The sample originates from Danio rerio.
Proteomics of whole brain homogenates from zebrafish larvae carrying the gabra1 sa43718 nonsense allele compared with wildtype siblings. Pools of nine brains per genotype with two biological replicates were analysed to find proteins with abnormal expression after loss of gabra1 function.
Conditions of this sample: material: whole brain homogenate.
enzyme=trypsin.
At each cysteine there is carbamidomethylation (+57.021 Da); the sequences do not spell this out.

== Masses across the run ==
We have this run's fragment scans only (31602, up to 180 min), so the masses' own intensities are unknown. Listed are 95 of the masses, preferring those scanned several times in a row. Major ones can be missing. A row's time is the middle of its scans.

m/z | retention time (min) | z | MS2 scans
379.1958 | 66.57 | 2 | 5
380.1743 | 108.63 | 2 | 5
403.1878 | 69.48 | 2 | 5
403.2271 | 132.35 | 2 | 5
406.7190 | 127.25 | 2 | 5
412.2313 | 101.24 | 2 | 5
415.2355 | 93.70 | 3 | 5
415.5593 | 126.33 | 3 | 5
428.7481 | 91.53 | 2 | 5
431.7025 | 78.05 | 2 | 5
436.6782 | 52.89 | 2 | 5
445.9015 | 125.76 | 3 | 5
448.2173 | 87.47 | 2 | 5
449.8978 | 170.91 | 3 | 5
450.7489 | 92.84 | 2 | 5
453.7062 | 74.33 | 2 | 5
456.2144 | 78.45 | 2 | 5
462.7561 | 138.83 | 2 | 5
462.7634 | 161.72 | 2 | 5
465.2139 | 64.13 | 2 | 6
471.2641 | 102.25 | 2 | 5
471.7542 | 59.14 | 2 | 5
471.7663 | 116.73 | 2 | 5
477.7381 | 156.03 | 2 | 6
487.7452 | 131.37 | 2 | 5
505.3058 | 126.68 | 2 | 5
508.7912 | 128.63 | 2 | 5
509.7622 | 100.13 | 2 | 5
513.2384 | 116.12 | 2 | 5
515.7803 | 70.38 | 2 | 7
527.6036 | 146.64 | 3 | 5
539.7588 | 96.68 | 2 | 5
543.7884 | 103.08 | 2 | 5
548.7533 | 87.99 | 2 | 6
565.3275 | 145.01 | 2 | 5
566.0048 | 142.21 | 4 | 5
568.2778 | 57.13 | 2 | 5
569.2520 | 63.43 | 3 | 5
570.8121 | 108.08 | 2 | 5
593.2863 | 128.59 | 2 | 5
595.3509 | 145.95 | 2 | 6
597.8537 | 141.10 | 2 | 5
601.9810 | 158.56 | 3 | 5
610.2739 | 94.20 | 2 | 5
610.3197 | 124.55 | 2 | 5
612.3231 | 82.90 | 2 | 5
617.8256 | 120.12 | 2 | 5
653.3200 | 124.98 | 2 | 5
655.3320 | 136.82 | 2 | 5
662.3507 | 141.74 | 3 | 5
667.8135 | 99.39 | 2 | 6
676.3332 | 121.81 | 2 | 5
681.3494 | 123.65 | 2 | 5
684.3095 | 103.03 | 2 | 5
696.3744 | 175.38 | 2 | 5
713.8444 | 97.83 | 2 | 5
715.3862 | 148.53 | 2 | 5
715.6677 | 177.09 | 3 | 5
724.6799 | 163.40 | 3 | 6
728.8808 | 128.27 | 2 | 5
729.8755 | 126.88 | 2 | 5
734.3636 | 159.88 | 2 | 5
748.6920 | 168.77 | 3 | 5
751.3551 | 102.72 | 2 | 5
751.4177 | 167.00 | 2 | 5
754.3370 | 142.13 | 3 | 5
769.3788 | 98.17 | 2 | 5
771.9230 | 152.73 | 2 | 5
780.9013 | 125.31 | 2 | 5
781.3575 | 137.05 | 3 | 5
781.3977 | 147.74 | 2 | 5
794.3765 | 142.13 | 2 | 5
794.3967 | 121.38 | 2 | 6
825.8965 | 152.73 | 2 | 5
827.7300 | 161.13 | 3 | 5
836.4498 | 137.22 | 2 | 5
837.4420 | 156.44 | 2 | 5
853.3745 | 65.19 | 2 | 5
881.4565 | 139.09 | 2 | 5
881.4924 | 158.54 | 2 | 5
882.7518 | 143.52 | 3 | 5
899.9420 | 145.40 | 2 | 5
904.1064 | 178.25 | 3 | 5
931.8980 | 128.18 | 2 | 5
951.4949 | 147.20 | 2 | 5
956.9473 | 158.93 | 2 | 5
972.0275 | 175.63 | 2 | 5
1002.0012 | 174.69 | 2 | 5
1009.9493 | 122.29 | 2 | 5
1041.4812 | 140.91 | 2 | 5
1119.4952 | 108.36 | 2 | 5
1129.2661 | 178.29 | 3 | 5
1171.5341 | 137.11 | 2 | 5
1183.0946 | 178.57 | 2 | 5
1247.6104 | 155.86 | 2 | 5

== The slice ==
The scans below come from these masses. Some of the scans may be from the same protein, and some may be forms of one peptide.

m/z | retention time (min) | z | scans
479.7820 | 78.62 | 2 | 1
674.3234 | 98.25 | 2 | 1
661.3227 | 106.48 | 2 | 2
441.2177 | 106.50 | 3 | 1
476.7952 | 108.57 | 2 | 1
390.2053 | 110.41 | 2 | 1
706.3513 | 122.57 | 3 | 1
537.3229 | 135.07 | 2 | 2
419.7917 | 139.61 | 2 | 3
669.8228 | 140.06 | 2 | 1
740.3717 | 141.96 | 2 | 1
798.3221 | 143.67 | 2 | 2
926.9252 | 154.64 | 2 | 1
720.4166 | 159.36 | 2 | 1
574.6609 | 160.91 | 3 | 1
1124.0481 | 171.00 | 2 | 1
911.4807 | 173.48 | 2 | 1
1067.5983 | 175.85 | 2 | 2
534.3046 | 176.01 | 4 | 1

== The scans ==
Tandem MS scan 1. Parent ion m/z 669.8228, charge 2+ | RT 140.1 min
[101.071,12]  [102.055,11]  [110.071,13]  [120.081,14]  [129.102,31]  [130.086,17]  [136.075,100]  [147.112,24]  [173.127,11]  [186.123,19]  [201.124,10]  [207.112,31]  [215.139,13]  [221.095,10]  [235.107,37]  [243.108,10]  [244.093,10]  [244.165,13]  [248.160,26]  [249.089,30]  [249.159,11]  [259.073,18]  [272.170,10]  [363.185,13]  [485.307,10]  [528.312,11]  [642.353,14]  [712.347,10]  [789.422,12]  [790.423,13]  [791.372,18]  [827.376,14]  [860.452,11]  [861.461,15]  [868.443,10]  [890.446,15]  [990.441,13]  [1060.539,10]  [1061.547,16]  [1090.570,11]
Peak identities: 147.112 is y1+ +K | 248.160 is y2+ +T | 363.185 is y3+ +D | 791.372 is y7+ | 890.446 is y8+ +V | 1090.570 is y10+ +SL | 249.089 is b2+ +M[Oxidation]T | 129.102 is y1-H2O+ | 130.086 is y1-NH3+ | 221.095 is a2+ | 102.055 is immonium E
Sequence: M[Oxidation]TSLVDEAIDTK
Certainty: 0.85
Alternative assignments: YALYDATYETK selected as M+1 - 0.05
From: Vinculin (vcla, B3DI32)

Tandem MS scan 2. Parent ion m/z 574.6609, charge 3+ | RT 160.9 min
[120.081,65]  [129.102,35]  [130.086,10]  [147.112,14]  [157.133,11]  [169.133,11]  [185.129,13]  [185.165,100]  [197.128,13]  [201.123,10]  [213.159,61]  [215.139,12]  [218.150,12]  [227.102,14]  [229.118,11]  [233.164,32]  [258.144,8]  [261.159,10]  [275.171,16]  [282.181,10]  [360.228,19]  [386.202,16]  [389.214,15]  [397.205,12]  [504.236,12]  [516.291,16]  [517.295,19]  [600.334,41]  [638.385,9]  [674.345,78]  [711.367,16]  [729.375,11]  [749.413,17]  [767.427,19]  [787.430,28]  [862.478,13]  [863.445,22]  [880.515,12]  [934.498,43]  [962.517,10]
Peak identities: 147.112 is y1+ +K | 275.171 is y2+ +Q | 600.334 is y5+ +PVE | 729.375 is y6+ +E | 767.427 is b7+ | 880.515 is b8+ +L | 129.102 is y1-H2O+ | 130.086 is y1-NH3+ | 258.144 is y2-NH3+ | 386.202 is y3-H2O+ | 711.367 is y6-H2O+ | 261.159 is b5-H2O++ | 749.413 is b7-H2O+ | 215.139 is a2+ | 282.181 is internal PAL | 397.205 is internal PALD
Sequence: EIKPALDLLEPVEQK
Certainty: 0.90
Alternative assignments: none in contention
From: Rab GDP dissociation inhibitor (gdi2, Q7ZVL9)

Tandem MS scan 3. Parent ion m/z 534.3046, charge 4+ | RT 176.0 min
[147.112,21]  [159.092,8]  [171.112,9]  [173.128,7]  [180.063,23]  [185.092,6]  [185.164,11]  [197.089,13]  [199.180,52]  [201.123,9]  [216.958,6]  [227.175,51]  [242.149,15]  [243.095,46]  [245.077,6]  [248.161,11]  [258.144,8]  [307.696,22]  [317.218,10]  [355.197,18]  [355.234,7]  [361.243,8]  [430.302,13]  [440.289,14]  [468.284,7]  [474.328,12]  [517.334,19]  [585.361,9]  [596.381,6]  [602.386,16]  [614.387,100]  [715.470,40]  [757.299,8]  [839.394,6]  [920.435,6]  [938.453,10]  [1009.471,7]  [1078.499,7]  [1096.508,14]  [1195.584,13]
Peak identities: 147.112 is y1+ +K | 317.218 is y3+ +GI | 430.302 is y4+ +L | 517.334 is y5+ +S | 614.387 is y6+ +P | 307.696 is y6++ | 227.175 is b2+ +IL | 596.381 is y6-H2O+ | 199.180 is a2+ | 173.128 is internal SL-CO | 185.092 is internal PS | 201.123 is internal SL | 245.077 is internal ED | 258.144 is internal VSA | 355.197 is internal AVPS | 468.284 is internal PSLGI | 159.092 is immonium W
Sequence: ILVSAEDVLHSWAVPSLGIK
Certainty: 0.90
Alternative assignments: none in contention
From: Cytochrome c oxidase subunit 2 (mt-co2, Q9MIY7)
Likely interfering peptide: GLGTDEDSILQLLTK (3+, m/z 534.96): 171.112 is b2+ | 248.161 is y2+ | 361.243 is y3+ | 474.328 is y4+ | 602.386 is y5+ | 715.470 is y6+

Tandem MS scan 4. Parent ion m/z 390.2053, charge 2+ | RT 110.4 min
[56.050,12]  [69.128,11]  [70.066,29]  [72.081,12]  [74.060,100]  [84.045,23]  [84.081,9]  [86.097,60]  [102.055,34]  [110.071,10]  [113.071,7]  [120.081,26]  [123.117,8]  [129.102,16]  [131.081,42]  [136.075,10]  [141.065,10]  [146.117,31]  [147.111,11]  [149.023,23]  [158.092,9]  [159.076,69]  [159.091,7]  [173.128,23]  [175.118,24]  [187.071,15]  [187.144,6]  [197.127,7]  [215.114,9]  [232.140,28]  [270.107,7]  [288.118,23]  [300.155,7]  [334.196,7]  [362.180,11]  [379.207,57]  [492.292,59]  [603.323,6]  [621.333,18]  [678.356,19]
Peak identities: 175.118 is y1+ +R | 232.140 is y2+ +G | 379.207 is y3+ +F | 492.292 is y4+ +L | 621.333 is y5+ +E | 678.356 is y6+ +G | 159.076 is b2+ +TG | 288.118 is b3+ +E | 158.092 is y1-NH3+ | 215.114 is y2-NH3+ | 362.180 is y3-NH3+ | 603.323 is y5-H2O+ | 141.065 is b2-H2O+ | 270.107 is b3-H2O+ | 74.060 is a1+ | 131.081 is a2+ | 187.071 is internal GE | 300.155 is internal GEL | 84.045 is immonium E-H2O | 86.097 is immonium L/I | 102.055 is immonium E | 120.081 is immonium F
Sequence: TGELFGR
Certainty: 0.98
Alternative assignments: none in contention
From: Sodium/potassium-transporting ATPase subunit beta (atp1b3a, Q8QHI1)

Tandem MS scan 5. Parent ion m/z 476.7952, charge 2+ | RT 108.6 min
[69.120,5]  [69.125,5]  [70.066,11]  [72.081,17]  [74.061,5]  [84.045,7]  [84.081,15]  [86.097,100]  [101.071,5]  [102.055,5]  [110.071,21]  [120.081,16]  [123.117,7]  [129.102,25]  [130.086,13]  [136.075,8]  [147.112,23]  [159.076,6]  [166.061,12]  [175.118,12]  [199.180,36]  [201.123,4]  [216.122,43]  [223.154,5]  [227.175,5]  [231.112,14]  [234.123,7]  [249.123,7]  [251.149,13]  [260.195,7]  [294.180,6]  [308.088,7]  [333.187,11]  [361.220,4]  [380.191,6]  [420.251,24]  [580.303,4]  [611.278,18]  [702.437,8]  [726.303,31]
Peak identities: 147.112 is y1+ +K | 260.195 is y2+ +L | 702.437 is y6+ | 420.251 is y7++ +H | 251.149 is b2+ +IH | 380.191 is b3+ +E | 129.102 is y1-H2O+ | 130.086 is y1-NH3+ | 223.154 is a2+ | 201.123 is internal TV | 72.081 is immonium V | 74.061 is immonium T | 84.045 is immonium E-H2O | 84.081 is immonium K-NH3 | 86.097 is immonium L/I | 102.055 is immonium E | 110.071 is immonium H
Sequence: IHELTVLK
Certainty: 0.99
Alternative assignments: none in contention
From: CUGBP Elav-like family member 5a isoform 2 (celf5a, A0AB13AC37)

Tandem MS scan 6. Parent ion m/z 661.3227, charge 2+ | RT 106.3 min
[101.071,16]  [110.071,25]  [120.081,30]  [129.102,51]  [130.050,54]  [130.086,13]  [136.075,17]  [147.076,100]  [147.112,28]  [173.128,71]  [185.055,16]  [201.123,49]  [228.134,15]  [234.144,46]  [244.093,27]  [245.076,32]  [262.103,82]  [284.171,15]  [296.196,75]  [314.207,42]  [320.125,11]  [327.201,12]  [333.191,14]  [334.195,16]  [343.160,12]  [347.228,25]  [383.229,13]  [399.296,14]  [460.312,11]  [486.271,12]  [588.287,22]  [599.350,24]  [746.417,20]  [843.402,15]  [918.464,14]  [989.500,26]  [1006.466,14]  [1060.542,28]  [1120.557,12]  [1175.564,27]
Peak identities: 147.076 is y1+ +Q | 262.103 is y2+ +D | 486.271 is b4+ | 599.350 is b5+ +I | 746.417 is b6+ +F | 918.464 is b8+ +GD | 989.500 is b9+ +A | 1060.542 is b10+ +A | 1175.564 is b11+ +D | 588.287 is b11++ | 130.050 is y1-NH3+ | 244.093 is y2-H2O+ | 245.076 is y2-NH3+ | 320.125 is internal FGD | 343.160 is internal NDI | 101.071 is immonium Q | 120.081 is immonium F
Sequence: KKNDIFGDAADQ
Certainty: 0.99
Alternative assignments: none in contention
From: Rab GDP dissociation inhibitor (gdi2, Q7ZVL9)

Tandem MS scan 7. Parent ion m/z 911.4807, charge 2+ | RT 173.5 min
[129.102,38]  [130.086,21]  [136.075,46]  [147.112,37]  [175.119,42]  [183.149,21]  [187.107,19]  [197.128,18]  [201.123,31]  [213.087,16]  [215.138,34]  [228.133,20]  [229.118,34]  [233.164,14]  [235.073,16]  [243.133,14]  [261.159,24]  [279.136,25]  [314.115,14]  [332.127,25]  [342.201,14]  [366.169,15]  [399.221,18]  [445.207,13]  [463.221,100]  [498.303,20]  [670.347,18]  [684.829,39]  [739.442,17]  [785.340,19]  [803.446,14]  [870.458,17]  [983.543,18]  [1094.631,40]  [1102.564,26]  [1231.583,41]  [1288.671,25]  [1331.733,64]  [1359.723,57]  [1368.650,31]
Peak identities: 279.136 is y2+ +M[Oxidation]I | 366.169 is y3+ +S | 463.221 is y4+ +P | 498.303 is b4+ | 670.347 is b6+ +GD | 870.458 is b8+ +VT | 983.543 is b9+ +L | 1288.671 is b12+ +FSA | 1359.723 is b13+ +A | 215.138 is y2-CH4SO+ | 399.221 is y4-CH4SO+ | 445.207 is y4-H2O+ | 1331.733 is a13+ | 314.115 is internal PSM[Oxidation]-H2O | 332.127 is internal PSM[Oxidation]
Sequence: LRIDGDVTLFSAAPSM[Oxidation]I
Certainty: 0.90
Alternative assignments: none in contention
From: Galectin (lgals3a, A0AB13A476)

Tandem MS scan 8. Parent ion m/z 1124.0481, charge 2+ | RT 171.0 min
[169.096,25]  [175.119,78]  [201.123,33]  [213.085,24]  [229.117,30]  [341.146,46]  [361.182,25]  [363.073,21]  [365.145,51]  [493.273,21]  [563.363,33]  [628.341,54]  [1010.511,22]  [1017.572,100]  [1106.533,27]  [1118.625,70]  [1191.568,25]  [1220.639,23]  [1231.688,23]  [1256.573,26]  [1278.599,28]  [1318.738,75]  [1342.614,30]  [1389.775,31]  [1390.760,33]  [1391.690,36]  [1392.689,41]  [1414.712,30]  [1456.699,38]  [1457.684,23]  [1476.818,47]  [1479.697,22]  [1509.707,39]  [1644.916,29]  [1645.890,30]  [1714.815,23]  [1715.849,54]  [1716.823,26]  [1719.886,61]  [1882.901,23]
Peak identities: 175.119 is y1+ +R | 563.363 is y4+ +LFK | 1017.572 is y8+ | 1118.625 is y9+ +T | 1231.688 is y10+ +I | 1318.738 is y11+ +S | 1389.775 is y12+ +A | 1476.818 is y13+ +S | 1719.886 is y16+ +GGE | 365.145 is b3+ +NSY
Sequence: NSYYGGESASITPLEDLFKR
Certainty: 0.99
Alternative assignments: none in contention
From: Rab GDP dissociation inhibitor (gdi2, Q7ZVL9)

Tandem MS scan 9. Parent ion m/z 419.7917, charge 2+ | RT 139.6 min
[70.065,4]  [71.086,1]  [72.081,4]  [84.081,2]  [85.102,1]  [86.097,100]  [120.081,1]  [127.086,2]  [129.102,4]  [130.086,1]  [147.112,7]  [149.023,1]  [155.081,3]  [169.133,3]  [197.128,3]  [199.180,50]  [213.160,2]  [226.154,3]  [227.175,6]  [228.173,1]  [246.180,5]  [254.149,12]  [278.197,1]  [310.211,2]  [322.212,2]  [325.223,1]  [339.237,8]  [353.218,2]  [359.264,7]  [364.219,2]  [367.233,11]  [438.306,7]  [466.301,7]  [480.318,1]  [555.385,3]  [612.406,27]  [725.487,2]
Peak identities: 147.112 is y1+ +K | 246.180 is y2+ +V | 359.264 is y3+ +L | 555.385 is y5+ +PV | 278.197 is y5++ | 612.406 is y6+ +G | 725.487 is y7+ +I | 227.175 is b2+ +LI | 480.318 is b5+ +GPV | 129.102 is y1-H2O+ | 130.086 is y1-NH3+ | 199.180 is a2+ | 127.086 is internal GP-CO | 155.081 is internal GP | 169.133 is internal PV-CO | 197.128 is internal PV | 213.160 is internal VL | 254.149 is internal GPV | 310.211 is internal PVL | 367.233 is internal IGPV | 70.065 is immonium P | 72.081 is immonium V | 84.081 is immonium K-NH3 | 86.097 is immonium L/I
Sequence: LIGPVLVK
Certainty: 0.99
Alternative assignments: none in contention
From: Prefoldin subunit 6 (pfdn6, Q7SX94)

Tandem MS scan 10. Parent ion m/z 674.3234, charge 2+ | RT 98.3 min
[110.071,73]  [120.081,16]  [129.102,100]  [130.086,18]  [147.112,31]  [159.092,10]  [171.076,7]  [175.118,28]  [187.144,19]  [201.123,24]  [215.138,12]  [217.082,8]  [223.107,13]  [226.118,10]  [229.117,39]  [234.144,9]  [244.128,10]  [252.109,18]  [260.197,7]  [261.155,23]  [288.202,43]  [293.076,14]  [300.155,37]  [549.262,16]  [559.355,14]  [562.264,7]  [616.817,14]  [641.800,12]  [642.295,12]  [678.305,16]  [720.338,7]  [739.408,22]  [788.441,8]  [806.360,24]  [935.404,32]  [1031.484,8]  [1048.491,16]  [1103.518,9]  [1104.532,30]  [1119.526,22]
Peak identities: 175.118 is y1+ +R | 549.262 is y5+ | 678.305 is y6+ +E | 806.360 is y7+ +Q | 935.404 is y8+ +E | 1048.491 is y9+ +L | 1119.526 is y10+ +A | 229.117 is b2+ +VE | 300.155 is b3+ +A | 201.123 is a2+
Sequence: VEALEQESASER
Certainty: 0.99
Alternative assignments: none in contention
From: Amyloid-beta A4 protein (appa, Q6NUZ1)

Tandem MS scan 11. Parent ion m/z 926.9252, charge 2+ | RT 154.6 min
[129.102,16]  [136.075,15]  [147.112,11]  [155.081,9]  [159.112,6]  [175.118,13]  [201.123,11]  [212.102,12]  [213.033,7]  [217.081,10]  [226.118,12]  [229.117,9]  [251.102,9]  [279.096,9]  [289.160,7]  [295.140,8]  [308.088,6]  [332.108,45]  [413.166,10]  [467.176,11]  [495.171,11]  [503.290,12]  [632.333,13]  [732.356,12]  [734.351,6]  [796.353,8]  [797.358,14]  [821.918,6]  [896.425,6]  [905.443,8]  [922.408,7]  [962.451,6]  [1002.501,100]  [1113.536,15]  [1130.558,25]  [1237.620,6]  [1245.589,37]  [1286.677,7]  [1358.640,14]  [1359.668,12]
Peak identities: 175.118 is y1+ +R | 289.160 is y2+ +N | 503.290 is y4+ +TI | 632.333 is y5+ +E | 905.443 is y7+ +CI | 1002.501 is y8+ +P | 1130.558 is y9+ +Q | 1245.589 is y10+ +D | 217.081 is b2+ +TD | 332.108 is b3+ +D | 495.171 is b4+ +Y | 1113.536 is y9-NH3+ | 467.176 is a4+ | 201.123 is internal LD-CO | 226.118 is internal QP | 229.117 is internal LD | 251.102 is internal DY-CO | 279.096 is internal DY | 136.075 is immonium Y
Sequence: TDDYLDQPCIETINR
Certainty: 0.99
Alternative assignments: none in contention
From: Rab GDP dissociation inhibitor (gdi2, Q7ZVL9)

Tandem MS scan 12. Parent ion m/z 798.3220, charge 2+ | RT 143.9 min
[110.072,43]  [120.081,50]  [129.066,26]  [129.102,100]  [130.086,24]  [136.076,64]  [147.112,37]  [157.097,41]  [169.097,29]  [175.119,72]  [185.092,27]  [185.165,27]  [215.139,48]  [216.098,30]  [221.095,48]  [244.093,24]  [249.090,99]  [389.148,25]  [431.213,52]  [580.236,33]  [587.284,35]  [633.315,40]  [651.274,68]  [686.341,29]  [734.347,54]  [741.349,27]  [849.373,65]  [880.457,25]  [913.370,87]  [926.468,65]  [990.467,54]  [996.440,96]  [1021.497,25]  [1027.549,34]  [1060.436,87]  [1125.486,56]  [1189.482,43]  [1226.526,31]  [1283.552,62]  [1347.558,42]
Peak identities: 175.119 is y1+ +R | 580.236 is y4+ +EM[Oxidation]E | 651.274 is y5+ +A | 913.370 is y7+ +DF | 1060.436 is y8+ +F | 1189.482 is y9+ +E | 1347.558 is y11+ +GT | 249.090 is b2+ +M[Oxidation]T | 734.347 is y6-CH4SO+ | 849.373 is y7-CH4SO+ | 996.440 is y8-CH4SO+ | 1125.486 is y9-CH4SO+ | 1226.526 is y10-CH4SO+ | 1283.552 is y11-CH4SO+ | 185.092 is b2-CH4SO+ | 389.148 is b4-H2O+ | 221.095 is a2+ | 120.081 is immonium F
Sequence: M[Oxidation]TGTEFDFAEM[Oxidation]ER
Certainty: 0.99
Alternative assignments: none in contention
From: Rab GDP dissociation inhibitor (gdi2, Q7ZVL9)

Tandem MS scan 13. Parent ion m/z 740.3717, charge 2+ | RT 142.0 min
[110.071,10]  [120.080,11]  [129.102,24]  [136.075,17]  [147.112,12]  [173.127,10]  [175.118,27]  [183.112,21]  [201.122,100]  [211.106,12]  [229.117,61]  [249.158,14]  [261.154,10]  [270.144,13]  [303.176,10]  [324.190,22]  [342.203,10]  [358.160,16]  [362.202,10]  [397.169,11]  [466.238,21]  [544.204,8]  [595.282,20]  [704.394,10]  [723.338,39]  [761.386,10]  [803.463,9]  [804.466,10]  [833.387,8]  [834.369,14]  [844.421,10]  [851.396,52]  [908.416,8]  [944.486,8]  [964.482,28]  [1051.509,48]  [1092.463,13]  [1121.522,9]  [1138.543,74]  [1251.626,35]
Peak identities: 175.118 is y1+ +R | 303.176 is y2+ +Q | 466.238 is y3+ +Y | 595.282 is y4+ +E | 723.338 is y5+ +Q | 851.396 is y6+ +Q | 964.482 is y7+ +L | 1051.509 is y8+ +S | 1138.543 is y9+ +S | 1251.626 is y10+ +L | 229.117 is b2+ +EV | 342.203 is b3+ +L | 833.387 is y6-H2O+ | 834.369 is y6-NH3+ | 1121.522 is y9-NH3+ | 211.106 is b2-H2O+ | 324.190 is b3-H2O+ | 201.122 is a2+ | 136.075 is immonium Y
Sequence: EVLSSLQQEYQR
Certainty: 0.90
Alternative assignments: none in contention
From: Prefoldin subunit 6 (pfdn6, Q7SX94)
Likely interfering peptide: QADVM[Oxidation]IVAGTLTNK (2+, m/z 738.89): 147.112 is y1+ | 261.154 is y2+ | 362.202 is y3+ | 704.394 is y7+ | 803.463 is y8+ | 844.421 is b8+

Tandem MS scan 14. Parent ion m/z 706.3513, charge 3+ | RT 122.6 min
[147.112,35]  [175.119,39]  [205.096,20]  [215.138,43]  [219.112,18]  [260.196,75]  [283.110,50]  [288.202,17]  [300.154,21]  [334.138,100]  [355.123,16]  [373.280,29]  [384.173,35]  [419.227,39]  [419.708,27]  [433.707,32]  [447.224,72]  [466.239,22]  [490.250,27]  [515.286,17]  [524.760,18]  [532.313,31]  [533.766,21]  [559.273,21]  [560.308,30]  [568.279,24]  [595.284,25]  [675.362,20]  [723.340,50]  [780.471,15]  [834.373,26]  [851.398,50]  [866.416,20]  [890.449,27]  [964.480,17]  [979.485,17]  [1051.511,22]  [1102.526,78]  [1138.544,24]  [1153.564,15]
Against scan 13, the neutral mass is about 637.30 Da heavier. Shared peaks include scan 13's y1+, y3+, y4+, y5+, y6+, y7+, y8+ and y9+. Shifted by that mass: that scan's b2+ to 866.416 (b7+ here), b3+ to 979.485 (b8+ here).
Peak identities: 175.119 is y1+ +R | 466.239 is y3+ +YQ | 595.284 is y4+ +E | 723.340 is y5+ +Q | 851.398 is y6+ +Q | 964.480 is y7+ +L | 1051.511 is y8+ +S | 1138.544 is y9+ +S | 384.173 is b6++ | 866.416 is b7+ +V | 433.707 is b7++ | 979.485 is b8+ +L | 490.250 is b8++ | 533.766 is b9++ +S | 1153.564 is b10+ +S | 834.373 is y6-NH3+ | 524.760 is b9-H2O++ | 568.279 is b10-H2O++
Sequence: SEQHREVLSSLQQEYQR
Certainty: 0.99
Alternative assignments: none in contention
From: Prefoldin subunit 6 (pfdn6, Q7SX94)

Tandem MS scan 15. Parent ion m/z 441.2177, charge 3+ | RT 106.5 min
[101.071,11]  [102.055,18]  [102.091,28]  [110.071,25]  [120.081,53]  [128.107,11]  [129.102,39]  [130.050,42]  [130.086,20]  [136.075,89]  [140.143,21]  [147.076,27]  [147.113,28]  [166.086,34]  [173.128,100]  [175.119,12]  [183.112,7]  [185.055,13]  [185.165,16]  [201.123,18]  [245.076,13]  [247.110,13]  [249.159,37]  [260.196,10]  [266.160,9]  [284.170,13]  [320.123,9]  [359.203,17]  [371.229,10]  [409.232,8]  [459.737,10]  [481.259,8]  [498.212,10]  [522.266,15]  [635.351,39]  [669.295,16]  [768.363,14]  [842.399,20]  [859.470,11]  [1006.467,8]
Peak identities: 147.076 is y1+ +Q | 129.102 is b2++ +KK | 459.737 is b8++ | 130.050 is y1-NH3+ | 245.076 is y2-NH3+ | 522.266 is b10-NH3++ | 320.123 is internal FGD | 101.071 is immonium Q | 120.081 is immonium F
Sequence: KKNDIFGDAADQ
Certainty: 0.90
Alternative assignments: none in contention
From: Rab GDP dissociation inhibitor (gdi2, Q7ZVL9)

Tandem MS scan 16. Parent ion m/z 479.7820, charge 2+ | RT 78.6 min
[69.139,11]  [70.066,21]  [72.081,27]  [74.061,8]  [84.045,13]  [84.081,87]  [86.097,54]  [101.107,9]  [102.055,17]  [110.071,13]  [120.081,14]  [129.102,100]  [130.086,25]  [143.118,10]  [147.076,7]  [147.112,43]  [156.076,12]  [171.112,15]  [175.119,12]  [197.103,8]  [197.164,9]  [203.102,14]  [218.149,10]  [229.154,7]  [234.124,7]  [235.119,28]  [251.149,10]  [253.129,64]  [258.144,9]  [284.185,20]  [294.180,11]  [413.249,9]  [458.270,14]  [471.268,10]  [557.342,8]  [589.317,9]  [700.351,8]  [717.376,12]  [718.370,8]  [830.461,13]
Peak identities: 147.112 is y1+ +K | 589.317 is y5+ | 717.376 is y6+ +Q | 830.461 is y7+ +L | 129.102 is y1-H2O+ | 130.086 is y1-NH3+ | 258.144 is y2-H2O+ | 700.351 is y6-NH3+ | 101.107 is a1+ | 471.268 is precursor-NH3++ | 84.045 is immonium E-H2O | 84.081 is immonium K-NH3 | 86.097 is immonium L/I | 102.055 is immonium E
Sequence: KLQAELEK
Certainty: 0.99
Alternative assignments: none in contention
From: Prefoldin subunit 6 (pfdn6, Q7SX94)

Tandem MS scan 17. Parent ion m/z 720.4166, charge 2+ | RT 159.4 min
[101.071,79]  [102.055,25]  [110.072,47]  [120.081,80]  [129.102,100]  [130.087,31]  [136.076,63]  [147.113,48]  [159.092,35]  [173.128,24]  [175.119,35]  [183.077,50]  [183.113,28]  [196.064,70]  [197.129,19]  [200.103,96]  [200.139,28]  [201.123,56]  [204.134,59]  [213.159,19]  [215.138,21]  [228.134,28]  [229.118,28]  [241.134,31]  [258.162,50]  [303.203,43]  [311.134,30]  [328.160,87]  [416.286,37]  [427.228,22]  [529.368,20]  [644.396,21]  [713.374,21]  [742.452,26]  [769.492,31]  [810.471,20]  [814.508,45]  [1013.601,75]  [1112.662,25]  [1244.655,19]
Peak identities: 147.113 is y1+ +K | 204.134 is y2+ +G | 303.203 is y3+ +V | 416.286 is y4+ +L | 529.368 is y5+ +I | 644.396 is y6+ +D | 814.508 is y8+ +GL | 1013.601 is y10+ +AQ | 1112.662 is y11+ +V | 200.103 is b2+ +AQ | 328.160 is b3+ +Q | 427.228 is b4+ +V | 129.102 is y1-H2O+ | 130.087 is y1-NH3+ | 183.077 is b2-NH3+ | 311.134 is b3-NH3+ | 200.139 is internal QV-CO | 201.123 is internal LD-CO | 213.159 is internal LV | 228.134 is internal QV | 229.118 is internal LD | 101.071 is immonium Q
Sequence: AQQVAQGLDILVGK
Certainty: 0.99
Alternative assignments: none in contention
From: Vinculin (vcla, B3DI32)

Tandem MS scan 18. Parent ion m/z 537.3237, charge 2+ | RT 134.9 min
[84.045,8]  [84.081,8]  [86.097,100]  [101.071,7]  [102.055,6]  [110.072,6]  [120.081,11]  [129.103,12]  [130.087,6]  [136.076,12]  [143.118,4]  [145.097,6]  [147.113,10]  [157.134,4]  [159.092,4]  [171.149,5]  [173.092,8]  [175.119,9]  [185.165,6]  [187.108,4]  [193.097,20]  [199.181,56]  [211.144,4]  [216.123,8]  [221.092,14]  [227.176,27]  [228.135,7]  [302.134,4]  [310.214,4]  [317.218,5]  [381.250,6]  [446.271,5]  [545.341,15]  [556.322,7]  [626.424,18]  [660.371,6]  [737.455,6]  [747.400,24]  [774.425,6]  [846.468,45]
Peak identities: 175.119 is y1+ +R | 446.271 is y4+ +VTA | 545.341 is y5+ +V | 660.371 is y6+ +D | 747.400 is y7+ +S | 846.468 is y8+ +V | 227.176 is b2+ +II | 199.181 is a2+ | 145.097 is internal TA-CO | 173.092 is internal TA | 187.108 is internal VS | 302.134 is internal VSD | 86.097 is immonium L/I
Sequence: IIVSDVVTAR selected as M+1
Certainty: 0.90
Alternative assignments: none in contention

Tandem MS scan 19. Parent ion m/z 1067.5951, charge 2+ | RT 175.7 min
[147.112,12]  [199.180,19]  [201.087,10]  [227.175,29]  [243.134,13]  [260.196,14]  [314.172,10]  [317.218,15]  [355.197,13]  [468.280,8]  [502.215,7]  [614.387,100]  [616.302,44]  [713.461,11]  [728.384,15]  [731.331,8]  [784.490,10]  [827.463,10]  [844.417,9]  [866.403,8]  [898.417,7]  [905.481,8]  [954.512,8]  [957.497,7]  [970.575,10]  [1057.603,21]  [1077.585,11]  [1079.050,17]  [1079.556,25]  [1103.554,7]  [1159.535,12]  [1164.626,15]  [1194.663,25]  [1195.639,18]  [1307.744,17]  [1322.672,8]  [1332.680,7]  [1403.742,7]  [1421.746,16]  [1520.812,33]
The same neutral mass as scan 3, in a different charge state and at about the same time. Shared peaks include scan 3's b2+, y1+, y3+ and y6+.
Peak identities: 147.112 is y1+ +K | 260.196 is y2+ +I | 317.218 is y3+ +G | 614.387 is y6+ +PSL | 713.461 is y7+ +V | 784.490 is y8+ +A | 970.575 is y9+ +W | 1057.603 is y10+ +S | 1194.663 is y11+ +H | 1307.744 is y12+ +L | 954.512 is y18++ | 227.175 is b2+ +IL | 728.384 is b7+ | 1077.585 is b10+ +VLH | 1164.626 is b11+ +S | 1421.746 is b13+ +WA | 1520.812 is b14+ +V | 1332.680 is b12-H2O+ | 1403.742 is b13-H2O+ | 199.180 is a2+ | 201.087 is internal AE | 355.197 is internal AVPS | 468.280 is internal PSLGI
Sequence: ILVSAEDVLHSWAVPSLGIK
Certainty: 0.99
Alternative assignments: none in contention
From: Cytochrome c oxidase subunit 2 (mt-co2, Q9MIY7)

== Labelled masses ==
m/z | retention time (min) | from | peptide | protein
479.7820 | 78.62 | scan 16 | KLQAELEK | pfdn6
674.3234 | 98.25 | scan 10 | VEALEQESASER | appa
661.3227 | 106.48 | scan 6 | KKNDIFGDAADQ | gdi2
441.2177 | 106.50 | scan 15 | KKNDIFGDAADQ | gdi2
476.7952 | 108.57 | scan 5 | IHELTVLK | celf5a
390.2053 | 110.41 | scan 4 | TGELFGR | atp1b3a
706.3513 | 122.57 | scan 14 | SEQHREVLSSLQQEYQR | pfdn6
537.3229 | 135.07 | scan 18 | IIVSDVVTAR selected as M+1 | -
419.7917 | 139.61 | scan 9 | LIGPVLVK | pfdn6
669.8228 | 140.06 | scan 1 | M[Oxidation]TSLVDEAIDTK | vcla
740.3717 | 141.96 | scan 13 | EVLSSLQQEYQR | pfdn6
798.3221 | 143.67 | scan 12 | M[Oxidation]TGTEFDFAEM[Oxidation]ER | gdi2
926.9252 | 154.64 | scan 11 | TDDYLDQPCIETINR | gdi2
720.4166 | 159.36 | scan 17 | AQQVAQGLDILVGK | vcla
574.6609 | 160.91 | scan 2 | EIKPALDLLEPVEQK | gdi2
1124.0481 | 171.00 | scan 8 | NSYYGGESASITPLEDLFKR | gdi2
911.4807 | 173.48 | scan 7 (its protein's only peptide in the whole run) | LRIDGDVTLFSAAPSM[Oxidation]I | lgals3a (rests on one peptide)
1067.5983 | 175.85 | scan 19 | ILVSAEDVLHSWAVPSLGIK | mt-co2
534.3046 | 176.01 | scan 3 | ILVSAEDVLHSWAVPSLGIK | mt-co2

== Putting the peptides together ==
- Scans 1 and 17: 2 peptides of Vinculin (vcla, B3DI32). These scans cover residues 354-367 and 710-721 of its 1131 residues.
- Scans 2, 6, 8, 11, 12 and 15: 5 peptides of Rab GDP dissociation inhibitor (gdi2, Q7ZVL9). These scans cover residues 36-55, 194-208, 365-379 and 424-448 of its 448 residues.
- Scans 9, 13, 14 and 16: 4 peptides of Prefoldin subunit 6 (pfdn6, Q7SX94). These scans cover residues 8-15, 59-66 and 101-117 of its 126 residues.